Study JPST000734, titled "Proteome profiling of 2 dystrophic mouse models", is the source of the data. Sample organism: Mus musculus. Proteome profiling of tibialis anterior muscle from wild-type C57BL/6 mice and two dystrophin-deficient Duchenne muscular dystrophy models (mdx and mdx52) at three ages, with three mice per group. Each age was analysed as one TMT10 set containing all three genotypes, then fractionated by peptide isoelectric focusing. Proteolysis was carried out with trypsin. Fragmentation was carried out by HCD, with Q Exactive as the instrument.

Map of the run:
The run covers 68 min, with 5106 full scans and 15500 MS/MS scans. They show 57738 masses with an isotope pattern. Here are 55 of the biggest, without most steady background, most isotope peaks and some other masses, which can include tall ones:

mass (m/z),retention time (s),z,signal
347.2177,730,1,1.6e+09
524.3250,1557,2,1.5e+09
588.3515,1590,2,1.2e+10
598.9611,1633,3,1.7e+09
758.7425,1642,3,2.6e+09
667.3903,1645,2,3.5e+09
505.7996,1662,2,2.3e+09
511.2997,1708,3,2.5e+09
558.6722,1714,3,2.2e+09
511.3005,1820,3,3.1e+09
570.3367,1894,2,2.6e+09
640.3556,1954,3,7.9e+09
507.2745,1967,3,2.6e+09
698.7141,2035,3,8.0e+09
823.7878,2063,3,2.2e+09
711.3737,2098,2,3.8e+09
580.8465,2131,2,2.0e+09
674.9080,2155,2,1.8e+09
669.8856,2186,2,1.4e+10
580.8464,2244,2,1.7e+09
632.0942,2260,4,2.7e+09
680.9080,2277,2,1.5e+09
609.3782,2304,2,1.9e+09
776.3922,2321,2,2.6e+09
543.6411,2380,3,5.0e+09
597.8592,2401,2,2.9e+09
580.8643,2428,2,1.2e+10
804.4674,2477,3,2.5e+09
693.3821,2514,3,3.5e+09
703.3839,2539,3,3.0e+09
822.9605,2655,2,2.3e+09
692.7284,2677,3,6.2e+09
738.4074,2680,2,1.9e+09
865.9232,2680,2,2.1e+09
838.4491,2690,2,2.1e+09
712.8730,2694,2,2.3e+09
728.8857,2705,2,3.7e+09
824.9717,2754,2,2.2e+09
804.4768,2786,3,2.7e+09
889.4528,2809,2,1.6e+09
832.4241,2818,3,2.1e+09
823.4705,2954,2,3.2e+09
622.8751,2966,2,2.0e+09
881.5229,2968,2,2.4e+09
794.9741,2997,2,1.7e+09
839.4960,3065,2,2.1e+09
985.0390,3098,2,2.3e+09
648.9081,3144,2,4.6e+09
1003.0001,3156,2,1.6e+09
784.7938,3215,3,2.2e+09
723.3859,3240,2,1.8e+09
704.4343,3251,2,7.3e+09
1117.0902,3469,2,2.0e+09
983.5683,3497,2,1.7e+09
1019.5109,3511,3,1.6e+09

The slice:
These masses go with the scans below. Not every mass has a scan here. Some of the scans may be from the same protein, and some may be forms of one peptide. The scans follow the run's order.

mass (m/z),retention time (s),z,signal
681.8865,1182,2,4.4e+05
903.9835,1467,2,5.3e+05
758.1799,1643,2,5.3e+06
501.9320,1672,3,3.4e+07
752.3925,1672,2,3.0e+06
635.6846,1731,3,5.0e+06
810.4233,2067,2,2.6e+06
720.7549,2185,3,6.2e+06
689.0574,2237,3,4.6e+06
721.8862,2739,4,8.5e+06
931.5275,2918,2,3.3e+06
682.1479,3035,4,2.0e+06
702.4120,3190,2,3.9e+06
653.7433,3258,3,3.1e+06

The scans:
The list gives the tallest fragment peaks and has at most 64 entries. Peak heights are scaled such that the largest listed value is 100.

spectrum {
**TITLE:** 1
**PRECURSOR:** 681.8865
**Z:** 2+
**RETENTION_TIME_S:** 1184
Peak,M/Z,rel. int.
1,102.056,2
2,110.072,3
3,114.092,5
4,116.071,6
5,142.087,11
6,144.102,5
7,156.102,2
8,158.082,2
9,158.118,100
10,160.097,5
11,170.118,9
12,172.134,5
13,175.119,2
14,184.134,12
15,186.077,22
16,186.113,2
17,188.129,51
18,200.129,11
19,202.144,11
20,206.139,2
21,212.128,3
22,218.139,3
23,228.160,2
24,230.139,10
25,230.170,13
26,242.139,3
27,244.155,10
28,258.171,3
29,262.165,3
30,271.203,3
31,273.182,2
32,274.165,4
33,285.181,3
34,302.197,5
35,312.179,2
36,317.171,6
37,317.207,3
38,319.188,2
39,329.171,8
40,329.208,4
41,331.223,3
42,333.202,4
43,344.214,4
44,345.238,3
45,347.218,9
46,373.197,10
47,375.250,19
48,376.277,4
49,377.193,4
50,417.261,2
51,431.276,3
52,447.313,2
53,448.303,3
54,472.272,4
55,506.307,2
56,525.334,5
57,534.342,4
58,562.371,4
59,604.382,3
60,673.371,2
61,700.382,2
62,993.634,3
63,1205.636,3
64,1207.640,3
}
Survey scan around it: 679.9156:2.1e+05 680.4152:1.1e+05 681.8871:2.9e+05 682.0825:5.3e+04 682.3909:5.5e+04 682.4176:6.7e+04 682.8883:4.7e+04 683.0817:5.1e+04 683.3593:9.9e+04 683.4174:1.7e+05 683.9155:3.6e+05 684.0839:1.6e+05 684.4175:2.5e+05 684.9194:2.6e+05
Match: [+229.1629]-NQVEESAK[+229.1629]
Confidence: 0.90
From: Sarcolemmal membrane-associated protein (Slmap, Q3URD3)
Ions assigned: Imm-E at 102.056, tag ion at 230.170, b1+ at 344.214, y1+ at 376.277, y2+ at 447.313, b2+ at 472.272, y3+ at 534.342, p-NH3++ at 673.371, b4+ at 700.382

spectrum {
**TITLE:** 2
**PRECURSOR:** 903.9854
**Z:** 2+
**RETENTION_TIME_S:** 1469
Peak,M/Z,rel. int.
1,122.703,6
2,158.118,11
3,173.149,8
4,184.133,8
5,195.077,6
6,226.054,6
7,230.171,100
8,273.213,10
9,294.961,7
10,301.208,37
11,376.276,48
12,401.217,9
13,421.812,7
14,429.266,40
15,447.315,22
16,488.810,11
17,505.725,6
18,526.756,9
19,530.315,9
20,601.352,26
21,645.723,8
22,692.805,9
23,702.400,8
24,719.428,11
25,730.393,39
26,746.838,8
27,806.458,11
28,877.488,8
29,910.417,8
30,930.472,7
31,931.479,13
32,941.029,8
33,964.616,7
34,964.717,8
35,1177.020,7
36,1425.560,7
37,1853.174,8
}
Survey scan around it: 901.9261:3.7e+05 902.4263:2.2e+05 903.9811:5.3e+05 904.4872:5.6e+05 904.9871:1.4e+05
Match: [+229.1629]-AQTAEAEASSGGAAK[+229.1629]
Confidence: 0.99
From: Myosin-2 (Myh2, G3UW82)
Ions assigned: tag ion at 230.171, a1+ at 273.213, b1+ at 301.208, y1+ at 376.276, b2+ at 429.266, y2+ at 447.315, b3+ at 530.315, b4+ at 601.352, y6-NH3+ at 702.400, y6+ at 719.428, b5+ at 730.393, y7+ at 806.458, y8+ at 877.488, b7+ at 930.472

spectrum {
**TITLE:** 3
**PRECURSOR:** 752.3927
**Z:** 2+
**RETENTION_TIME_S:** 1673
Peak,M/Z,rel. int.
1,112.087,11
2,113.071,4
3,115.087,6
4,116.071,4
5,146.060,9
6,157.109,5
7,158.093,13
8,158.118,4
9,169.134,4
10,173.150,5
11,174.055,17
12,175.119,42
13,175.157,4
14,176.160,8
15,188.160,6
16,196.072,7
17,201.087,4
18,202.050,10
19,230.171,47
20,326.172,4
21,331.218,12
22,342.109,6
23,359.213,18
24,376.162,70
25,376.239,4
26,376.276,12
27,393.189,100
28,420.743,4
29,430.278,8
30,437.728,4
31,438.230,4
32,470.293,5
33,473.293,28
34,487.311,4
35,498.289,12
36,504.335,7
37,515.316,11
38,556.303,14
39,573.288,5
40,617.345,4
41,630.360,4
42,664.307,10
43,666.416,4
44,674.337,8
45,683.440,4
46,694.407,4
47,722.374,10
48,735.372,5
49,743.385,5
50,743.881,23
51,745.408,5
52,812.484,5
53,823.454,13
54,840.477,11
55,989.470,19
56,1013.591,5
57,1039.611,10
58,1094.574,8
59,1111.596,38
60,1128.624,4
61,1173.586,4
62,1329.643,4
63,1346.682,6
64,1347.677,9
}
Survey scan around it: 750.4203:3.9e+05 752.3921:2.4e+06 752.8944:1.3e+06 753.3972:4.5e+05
Match: [+229.1629]-ERPVEVGDW[+31.9898]R
Confidence: 0.90
From: Troponin I, slow skeletal muscle (Tnni1, Q9WUZ5)
Ions assigned: Imm-R-NH3 at 112.087, y1-H2O+ at 157.109, y1-NH3+ at 158.093, y1+ at 175.119, tag ion at 230.171, PVE internal at 326.172, a1+ at 331.218, b1+ at 359.213, y2-NH3+ at 376.162, y2+ at 393.189, b5++ at 420.743, b2-NH3+ at 498.289, b2+ at 515.316, b8++ at 556.303, y9++ at 573.288, y5+ at 664.307, b4-NH3+ at 694.407, p-H2O++ at 743.385, p-NH3++ at 743.881, a5+ at 812.484, b5-NH3+ at 823.454, b5+ at 840.477, y8+ at 989.470, b8-NH3+ at 1094.574, b8+ at 1111.596

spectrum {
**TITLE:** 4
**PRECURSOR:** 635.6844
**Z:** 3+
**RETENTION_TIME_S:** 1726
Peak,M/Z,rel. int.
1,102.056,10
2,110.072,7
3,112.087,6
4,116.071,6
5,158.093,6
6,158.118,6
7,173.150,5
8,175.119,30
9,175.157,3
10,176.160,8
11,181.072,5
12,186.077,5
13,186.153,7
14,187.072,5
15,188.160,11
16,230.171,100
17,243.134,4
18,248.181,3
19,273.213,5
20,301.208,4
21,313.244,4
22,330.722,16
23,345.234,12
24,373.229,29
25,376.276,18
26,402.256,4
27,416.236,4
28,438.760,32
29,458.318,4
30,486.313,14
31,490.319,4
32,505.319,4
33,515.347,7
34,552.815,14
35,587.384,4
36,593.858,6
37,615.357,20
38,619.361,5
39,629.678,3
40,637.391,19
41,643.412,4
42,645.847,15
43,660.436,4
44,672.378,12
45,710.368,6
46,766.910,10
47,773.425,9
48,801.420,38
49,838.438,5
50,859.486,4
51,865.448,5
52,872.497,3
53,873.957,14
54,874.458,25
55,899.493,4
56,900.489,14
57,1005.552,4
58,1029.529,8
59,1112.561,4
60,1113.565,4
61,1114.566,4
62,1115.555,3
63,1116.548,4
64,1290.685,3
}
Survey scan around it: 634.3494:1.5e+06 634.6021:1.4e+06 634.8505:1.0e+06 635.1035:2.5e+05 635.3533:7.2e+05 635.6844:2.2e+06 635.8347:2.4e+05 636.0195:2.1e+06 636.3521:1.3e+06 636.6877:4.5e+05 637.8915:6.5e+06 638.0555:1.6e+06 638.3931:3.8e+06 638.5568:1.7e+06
Match: [+229.1629]-E[+14.0157]LEGEVESEQK[+229.1629]R
Confidence: 0.90
From: Myosin-2 (Myh2, G3UW82)
Ions assigned: Imm-E at 102.056, Imm-R-NH3 at 112.087, y1-NH3+ at 158.093, y1+ at 175.119, EG internal at 187.072, tag ion at 230.171, LE internal at 243.134, y3++ at 330.722, a1+ at 345.234, b1+ at 373.229, y5++ at 438.760, a2+ at 458.318, b2+ at 486.313, y2-NH3+ at 515.347, y7++ at 552.815, b3+ at 615.357, p-H2O+++ at 629.678, y3-NH3+ at 643.412, y9++ at 645.847, y3+ at 660.436, b4+ at 672.378, y10++ at 710.368, y11++ at 766.910, a5+ at 773.425, b5+ at 801.420, y5-NH3+ at 859.486, a6+ at 872.497, b6+ at 900.489, y6+ at 1005.552, b7+ at 1029.529, y9+ at 1290.685

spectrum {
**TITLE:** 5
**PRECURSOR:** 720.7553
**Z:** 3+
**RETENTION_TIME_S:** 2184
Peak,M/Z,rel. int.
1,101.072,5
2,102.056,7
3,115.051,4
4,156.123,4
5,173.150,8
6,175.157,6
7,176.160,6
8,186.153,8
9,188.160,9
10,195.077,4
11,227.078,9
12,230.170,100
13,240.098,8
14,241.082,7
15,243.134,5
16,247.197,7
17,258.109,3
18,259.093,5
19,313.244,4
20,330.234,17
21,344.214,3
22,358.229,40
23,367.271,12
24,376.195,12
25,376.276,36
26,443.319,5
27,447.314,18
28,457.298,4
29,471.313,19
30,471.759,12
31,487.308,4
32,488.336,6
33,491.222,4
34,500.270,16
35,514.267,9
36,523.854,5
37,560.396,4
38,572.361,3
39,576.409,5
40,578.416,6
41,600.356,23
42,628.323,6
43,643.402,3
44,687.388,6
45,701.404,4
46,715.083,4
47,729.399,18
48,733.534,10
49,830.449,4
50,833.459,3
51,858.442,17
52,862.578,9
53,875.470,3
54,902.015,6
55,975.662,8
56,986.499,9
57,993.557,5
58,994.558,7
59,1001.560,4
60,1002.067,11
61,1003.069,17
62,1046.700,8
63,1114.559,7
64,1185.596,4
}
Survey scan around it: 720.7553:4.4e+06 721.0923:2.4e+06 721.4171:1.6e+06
Match: [+229.1629]-QLEEEQQALQ[+0.9840]K[+229.1629]K[+229.1629]
Confidence: 0.99
From: Tropomyosin beta chain (Tpm2, P58774)
Ions assigned: Imm-Q at 101.072, Imm-E at 102.056, tag ion at 230.170, EQ-H2O internal at 240.098, EE-H2O internal at 241.082, LE internal at 243.134, EQ internal at 258.109, EE internal at 259.093, a1+ at 330.234, b1+ at 358.229, y2++ at 367.271, y1+ at 376.276, a2+ at 443.319, b2+ at 471.313, Q[+0.9840]K[+229.1629] internal at 487.308, y4++ at 488.336, y5++ at 523.854, a3+ at 572.361, b3+ at 600.356, y7-NH3++ at 643.402, a4+ at 701.404, p-NH3+++ at 715.083, b4+ at 729.399, y2+ at 733.534, a5+ at 830.449, b5+ at 858.442, y3+ at 862.578, y11++ at 902.015, y4+ at 975.662, b6+ at 986.499, y5+ at 1046.700, b7+ at 1114.559, b8+ at 1185.596

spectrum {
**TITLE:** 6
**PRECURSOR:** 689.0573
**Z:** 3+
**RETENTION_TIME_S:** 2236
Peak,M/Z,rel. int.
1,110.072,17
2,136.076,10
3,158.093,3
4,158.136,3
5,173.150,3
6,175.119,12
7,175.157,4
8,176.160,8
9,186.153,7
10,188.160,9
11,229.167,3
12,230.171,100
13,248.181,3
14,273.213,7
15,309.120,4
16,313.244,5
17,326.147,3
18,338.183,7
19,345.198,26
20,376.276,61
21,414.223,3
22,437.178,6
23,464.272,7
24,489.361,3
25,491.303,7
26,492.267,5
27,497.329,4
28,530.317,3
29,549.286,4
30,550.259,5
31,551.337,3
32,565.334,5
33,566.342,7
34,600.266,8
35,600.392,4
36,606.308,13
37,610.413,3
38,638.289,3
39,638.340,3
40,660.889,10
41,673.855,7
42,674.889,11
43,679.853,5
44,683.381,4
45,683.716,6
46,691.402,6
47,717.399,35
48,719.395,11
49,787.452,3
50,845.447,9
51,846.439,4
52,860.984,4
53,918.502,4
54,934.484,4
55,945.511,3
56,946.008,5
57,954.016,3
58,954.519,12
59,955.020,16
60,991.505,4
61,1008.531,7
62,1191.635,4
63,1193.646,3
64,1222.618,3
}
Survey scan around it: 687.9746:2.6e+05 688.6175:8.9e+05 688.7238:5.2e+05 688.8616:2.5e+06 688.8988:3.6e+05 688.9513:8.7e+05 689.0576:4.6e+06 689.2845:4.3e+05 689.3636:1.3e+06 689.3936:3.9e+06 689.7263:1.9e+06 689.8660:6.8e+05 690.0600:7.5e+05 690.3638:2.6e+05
Match: [+229.1629]-DFGGITNGK[+229.1629]PEDK[+229.1629]
Confidence: 0.99
From: Complex I assembly factor ACAD9, mitochondrial (Acad9, Q8JZN5)
Ions assigned: tag ion at 230.171, b1+ at 345.198, y1+ at 376.276, a2+ at 464.272, y2+ at 491.303, b2+ at 492.267, b3+ at 549.286, y6++ at 566.342, b4+ at 606.308, b9++ at 674.889, p-NH3+++ at 683.381, p-NH3+++ isotope at 683.716, a5+ at 691.402, y4+ at 717.399, b5+ at 719.395, y11++ at 787.452, b12++ at 845.447, y12++ at 860.984, b7+ at 934.484, b8+ at 991.505

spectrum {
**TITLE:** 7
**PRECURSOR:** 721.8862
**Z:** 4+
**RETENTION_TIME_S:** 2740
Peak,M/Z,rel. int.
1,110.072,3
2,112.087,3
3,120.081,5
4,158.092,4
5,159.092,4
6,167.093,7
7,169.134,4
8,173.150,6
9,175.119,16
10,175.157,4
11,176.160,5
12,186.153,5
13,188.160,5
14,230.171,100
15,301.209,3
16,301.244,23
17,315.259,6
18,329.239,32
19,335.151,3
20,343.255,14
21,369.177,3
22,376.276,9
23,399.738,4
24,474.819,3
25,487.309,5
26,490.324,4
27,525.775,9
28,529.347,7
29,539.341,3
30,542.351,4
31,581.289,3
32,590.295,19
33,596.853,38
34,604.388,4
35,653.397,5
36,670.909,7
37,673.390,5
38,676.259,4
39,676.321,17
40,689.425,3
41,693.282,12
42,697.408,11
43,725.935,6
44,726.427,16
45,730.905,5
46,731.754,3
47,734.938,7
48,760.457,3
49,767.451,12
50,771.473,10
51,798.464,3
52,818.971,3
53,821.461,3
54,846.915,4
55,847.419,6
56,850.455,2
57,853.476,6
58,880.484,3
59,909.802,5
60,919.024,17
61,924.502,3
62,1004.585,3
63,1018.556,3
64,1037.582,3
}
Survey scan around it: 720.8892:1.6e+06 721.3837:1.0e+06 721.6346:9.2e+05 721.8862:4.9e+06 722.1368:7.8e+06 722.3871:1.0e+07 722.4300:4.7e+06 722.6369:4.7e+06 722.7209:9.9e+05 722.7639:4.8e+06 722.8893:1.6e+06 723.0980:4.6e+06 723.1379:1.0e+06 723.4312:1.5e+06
Match: [+229.1629]-LFTK[+229.1629]EDILDGDEK[+229.1629]PTC[+57.0215]C[+57.0215]R
Confidence: 0.99
From: Ubiquitin carboxyl-terminal hydrolase 2 (Usp2, O88623)
Ions assigned: Imm-R-NH3 at 112.087, Imm-F at 120.081, y1-NH3+ at 158.092, y1+ at 175.119, tag ion at 230.171, a1+ at 315.259, y2+ at 335.151, b1+ at 343.255, b4++ at 474.819, b2+ at 490.324, y6++ at 525.775, b5++ at 539.341, y7-H2O++ at 581.289, y7++ at 590.295, b6++ at 596.853, b7++ at 653.397, y5-NH3+ at 676.259, y9++ at 676.321, y5+ at 693.282, b9++ at 767.451, y12++ at 846.915, y12++ isotope at 847.419, b11++ at 853.476

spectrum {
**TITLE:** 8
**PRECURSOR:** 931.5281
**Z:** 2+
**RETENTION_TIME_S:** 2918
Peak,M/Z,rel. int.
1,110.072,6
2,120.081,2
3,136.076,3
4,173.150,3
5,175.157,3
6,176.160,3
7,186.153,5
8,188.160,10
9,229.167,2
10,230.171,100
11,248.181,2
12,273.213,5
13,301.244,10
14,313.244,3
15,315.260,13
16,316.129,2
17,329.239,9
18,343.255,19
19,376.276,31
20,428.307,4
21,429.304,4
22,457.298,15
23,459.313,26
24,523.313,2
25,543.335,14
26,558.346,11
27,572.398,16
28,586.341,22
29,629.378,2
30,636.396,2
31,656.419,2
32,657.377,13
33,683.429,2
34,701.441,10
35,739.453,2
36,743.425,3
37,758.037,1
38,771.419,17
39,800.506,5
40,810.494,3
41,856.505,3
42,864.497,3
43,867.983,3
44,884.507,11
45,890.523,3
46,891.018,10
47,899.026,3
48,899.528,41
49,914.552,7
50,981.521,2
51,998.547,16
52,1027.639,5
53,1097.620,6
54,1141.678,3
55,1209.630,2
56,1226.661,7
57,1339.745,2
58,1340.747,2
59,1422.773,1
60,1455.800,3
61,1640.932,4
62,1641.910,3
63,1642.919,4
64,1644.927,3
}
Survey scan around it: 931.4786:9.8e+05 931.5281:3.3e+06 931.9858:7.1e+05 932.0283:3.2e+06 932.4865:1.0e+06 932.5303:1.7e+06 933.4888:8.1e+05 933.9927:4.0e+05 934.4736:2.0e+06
Match: [+229.1629]-LNEANLNVELM[+15.9949]K[+229.1629]
Confidence: 0.99
From: N-terminal kinase-like protein (Scyl1, Q9EQC5)
Ions assigned: tag ion at 230.171, a1+ at 315.260, b1+ at 343.255, y1+ at 376.276, a2+ at 429.304, b2+ at 457.298, y2-CH4SO+ at 459.313, y2+ at 523.313, a3+ at 558.346, y3-CH4SO+ at 572.398, b3+ at 586.341, a4+ at 629.378, y3+ at 636.396, b4+ at 657.377, y4-CH4SO+ at 701.441, a5+ at 743.425, b5+ at 771.419, y5-CH4SO+ at 800.506, a6+ at 856.505, b6+ at 884.507, p-CH4SO++ at 899.528, y6-CH4SO+ at 914.552, b7-NH3+ at 981.521, b7+ at 998.547, y7-CH4SO+ at 1027.639, b8+ at 1097.620, y8-CH4SO+ at 1141.678, b9-NH3+ at 1209.630, b9+ at 1226.661, b10+ at 1339.745, b10+ isotope at 1340.747, b11-CH4SO+ at 1422.773, y11-CH4SO+ at 1455.800

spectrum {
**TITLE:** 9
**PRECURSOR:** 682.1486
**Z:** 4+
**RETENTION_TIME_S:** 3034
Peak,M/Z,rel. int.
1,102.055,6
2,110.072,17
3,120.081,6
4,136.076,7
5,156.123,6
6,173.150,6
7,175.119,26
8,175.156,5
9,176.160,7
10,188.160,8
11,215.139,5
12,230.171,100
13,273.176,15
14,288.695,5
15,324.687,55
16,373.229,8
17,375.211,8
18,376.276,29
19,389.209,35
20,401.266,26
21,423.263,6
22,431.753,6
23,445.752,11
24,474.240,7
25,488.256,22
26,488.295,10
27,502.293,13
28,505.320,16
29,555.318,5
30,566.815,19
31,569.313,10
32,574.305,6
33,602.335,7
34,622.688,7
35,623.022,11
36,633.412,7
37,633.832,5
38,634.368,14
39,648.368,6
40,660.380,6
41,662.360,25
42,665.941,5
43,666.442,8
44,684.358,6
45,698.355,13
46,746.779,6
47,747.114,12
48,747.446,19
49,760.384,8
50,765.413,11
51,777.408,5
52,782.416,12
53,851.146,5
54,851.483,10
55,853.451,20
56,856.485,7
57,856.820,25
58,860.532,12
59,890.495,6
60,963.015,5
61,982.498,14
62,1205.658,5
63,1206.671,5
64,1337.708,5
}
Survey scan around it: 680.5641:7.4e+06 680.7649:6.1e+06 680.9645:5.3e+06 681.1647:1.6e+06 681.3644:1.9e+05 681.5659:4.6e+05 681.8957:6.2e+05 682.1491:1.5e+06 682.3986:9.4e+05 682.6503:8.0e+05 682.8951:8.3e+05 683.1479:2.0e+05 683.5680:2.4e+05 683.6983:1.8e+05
Match: [+229.1629]-E[+14.0157]DK[+229.1629]YEEEIK[+229.1629]LLEEK[+229.1629]
Confidence: 0.85
From: Tropomyosin beta chain (Tpm2, P58774)
Ions assigned: Imm-E at 102.055, Imm-Y at 136.076, tag ion at 230.171, b1+ at 373.229, y1+ at 376.276, b3++ at 423.263, b2+ at 488.256, y2-NH3+ at 488.295, y2+ at 505.320, b5++ at 569.313, b9+++ at 622.688, b9+++ isotope at 623.022, b6++ at 633.832, y3+ at 634.368, b10+++ at 660.380, y7++ at 665.941, y7++ isotope at 666.442, b7++ at 698.355, y12+++ at 746.779, y12+++ isotope at 747.114, y4+ at 747.446, y5+ at 860.532

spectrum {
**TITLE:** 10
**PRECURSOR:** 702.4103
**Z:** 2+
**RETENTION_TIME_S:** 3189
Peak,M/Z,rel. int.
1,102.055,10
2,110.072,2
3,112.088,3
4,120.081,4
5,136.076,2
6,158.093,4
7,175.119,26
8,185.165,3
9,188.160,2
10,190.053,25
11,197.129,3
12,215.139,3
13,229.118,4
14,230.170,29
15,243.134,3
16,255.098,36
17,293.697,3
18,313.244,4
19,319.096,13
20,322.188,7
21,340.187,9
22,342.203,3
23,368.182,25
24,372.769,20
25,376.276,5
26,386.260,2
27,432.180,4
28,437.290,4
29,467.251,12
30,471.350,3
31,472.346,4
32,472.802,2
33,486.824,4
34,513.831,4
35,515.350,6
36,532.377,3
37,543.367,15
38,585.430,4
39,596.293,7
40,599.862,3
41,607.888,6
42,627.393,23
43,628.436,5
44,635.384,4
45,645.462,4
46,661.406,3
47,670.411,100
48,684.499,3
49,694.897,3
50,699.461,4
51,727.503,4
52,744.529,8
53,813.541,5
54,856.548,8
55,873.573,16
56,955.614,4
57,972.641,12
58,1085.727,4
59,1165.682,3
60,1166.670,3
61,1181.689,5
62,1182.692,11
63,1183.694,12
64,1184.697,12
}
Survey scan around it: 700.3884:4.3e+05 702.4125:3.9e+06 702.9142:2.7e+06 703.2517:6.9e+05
Match: [+42.0106]-M[+15.9949]ELVEVLK[+229.1629]R
Confidence: 0.99
From: NADH dehydrogenase [ubiquinone] 1 alpha subcomplex subunit 12 (Ndufa12, Q7TMF3)
Ions assigned: Imm-E at 102.055, Imm-R-NH3 at 112.088, y1-NH3+ at 158.093, y1+ at 175.119, b1+ at 190.053, tag ion at 230.170, b2-CH4SO+ at 255.098, b2+ at 319.096, ELV internal at 342.203, b3-CH4SO+ at 368.182, y4++ at 372.769, b3+ at 432.180, y5++ at 437.290, b4-CH4SO+ at 467.251, y6++ at 486.824, y2-NH3+ at 515.350, y2+ at 532.377, y7++ at 543.367, b5-CH4SO+ at 596.293, y8++ at 607.888, y3-NH3+ at 628.436, y3+ at 645.462, p-CH4SO++ at 670.411, EVLK[+229.1629] internal at 699.461, y4-NH3+ at 727.503, y4+ at 744.529, y5-NH3+ at 856.548, y5+ at 873.573, y6-NH3+ at 955.614, y6+ at 972.641, y7+ at 1085.727

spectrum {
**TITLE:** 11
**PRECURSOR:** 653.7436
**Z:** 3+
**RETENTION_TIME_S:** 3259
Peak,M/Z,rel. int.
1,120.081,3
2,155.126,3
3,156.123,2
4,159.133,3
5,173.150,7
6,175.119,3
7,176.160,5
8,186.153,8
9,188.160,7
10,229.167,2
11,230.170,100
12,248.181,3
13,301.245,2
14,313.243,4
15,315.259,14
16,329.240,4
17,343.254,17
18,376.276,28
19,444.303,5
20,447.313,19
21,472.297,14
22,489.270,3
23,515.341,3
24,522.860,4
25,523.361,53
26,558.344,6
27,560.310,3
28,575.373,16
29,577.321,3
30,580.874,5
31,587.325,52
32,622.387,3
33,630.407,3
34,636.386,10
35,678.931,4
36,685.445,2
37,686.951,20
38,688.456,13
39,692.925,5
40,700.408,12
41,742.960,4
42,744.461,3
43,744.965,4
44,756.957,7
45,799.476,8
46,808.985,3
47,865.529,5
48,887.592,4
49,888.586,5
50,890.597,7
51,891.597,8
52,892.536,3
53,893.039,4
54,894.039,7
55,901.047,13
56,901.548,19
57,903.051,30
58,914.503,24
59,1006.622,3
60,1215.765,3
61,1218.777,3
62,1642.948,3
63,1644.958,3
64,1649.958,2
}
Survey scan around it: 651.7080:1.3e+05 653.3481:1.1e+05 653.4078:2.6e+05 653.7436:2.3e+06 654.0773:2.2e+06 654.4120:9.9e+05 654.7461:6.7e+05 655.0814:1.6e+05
Match: [+229.1629]-LQ[+0.9840]DLVDK[+229.1629]LQAK[+229.1629]
Confidence: 0.99
From: Myosin-2 (Myh2, G3UW82) (or a close relative)
Ions assigned: tag ion at 230.170, a1+ at 315.259, b1+ at 343.254, y1+ at 376.276, a2+ at 444.303, y2+ at 447.313, b2+ at 472.297, y5++ at 523.361, y3-NH3+ at 558.344, y3+ at 575.373, y6++ at 580.874, b3+ at 587.325, y7++ at 630.407, b7++ at 636.386, LVDK[+229.1629] internal at 685.445, y8++ at 686.951, y4+ at 688.456, b8++ at 692.925, b4+ at 700.408, y9++ at 744.461, y9++ isotope at 744.965, b9++ at 756.957, b5+ at 799.476, y10++ at 808.985, b6+ at 914.503

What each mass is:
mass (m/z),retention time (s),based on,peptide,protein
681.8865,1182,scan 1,[+229.1629]-NQVEESAK[+229.1629],Slmap
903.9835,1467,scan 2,[+229.1629]-AQTAEAEASSGGAAK[+229.1629],Myh2
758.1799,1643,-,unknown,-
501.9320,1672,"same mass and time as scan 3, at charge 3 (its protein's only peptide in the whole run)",[+229.1629]-ERPVEVGDW[+31.9898]R,Tnni1 (rests on one peptide)
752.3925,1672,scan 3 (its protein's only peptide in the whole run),[+229.1629]-ERPVEVGDW[+31.9898]R,Tnni1 (rests on one peptide)
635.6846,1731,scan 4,[+229.1629]-E[+14.0157]LEGEVESEQK[+229.1629]R,Myh2
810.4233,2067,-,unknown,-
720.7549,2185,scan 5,[+229.1629]-QLEEEQQALQ[+0.9840]K[+229.1629]K[+229.1629],Tpm2
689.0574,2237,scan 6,[+229.1629]-DFGGITNGK[+229.1629]PEDK[+229.1629],Acad9
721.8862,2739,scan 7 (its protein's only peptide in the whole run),[+229.1629]-LFTK[+229.1629]EDILDGDEK[+229.1629]PTC[+57.0215]C[+57.0215]R,Usp2 (rests on one peptide)
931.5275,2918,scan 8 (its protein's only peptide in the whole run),[+229.1629]-LNEANLNVELM[+15.9949]K[+229.1629],Scyl1 (rests on one peptide)
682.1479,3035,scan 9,[+229.1629]-E[+14.0157]DK[+229.1629]YEEEIK[+229.1629]LLEEK[+229.1629],Tpm2
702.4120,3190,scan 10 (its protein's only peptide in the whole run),[+42.0106]-M[+15.9949]ELVEVLK[+229.1629]R,Ndufa12 (rests on one peptide)
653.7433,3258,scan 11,[+229.1629]-LQ[+0.9840]DLVDK[+229.1629]LQAK[+229.1629],Myh2 (or a close relative)

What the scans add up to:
- Scans 2, 4 and 11: 3 peptides of Myosin-2 (Myh2, G3UW82). These scans cover residues 627-641, 1828-1839 and 1871-1881 of its 1942 residues. 1 of the peptides could also come from a close relative.
- Scans 5 and 9: 2 peptides of Tropomyosin beta chain (Tpm2, P58774). These scans cover residues 38-49 and 218-231 of its 284 residues.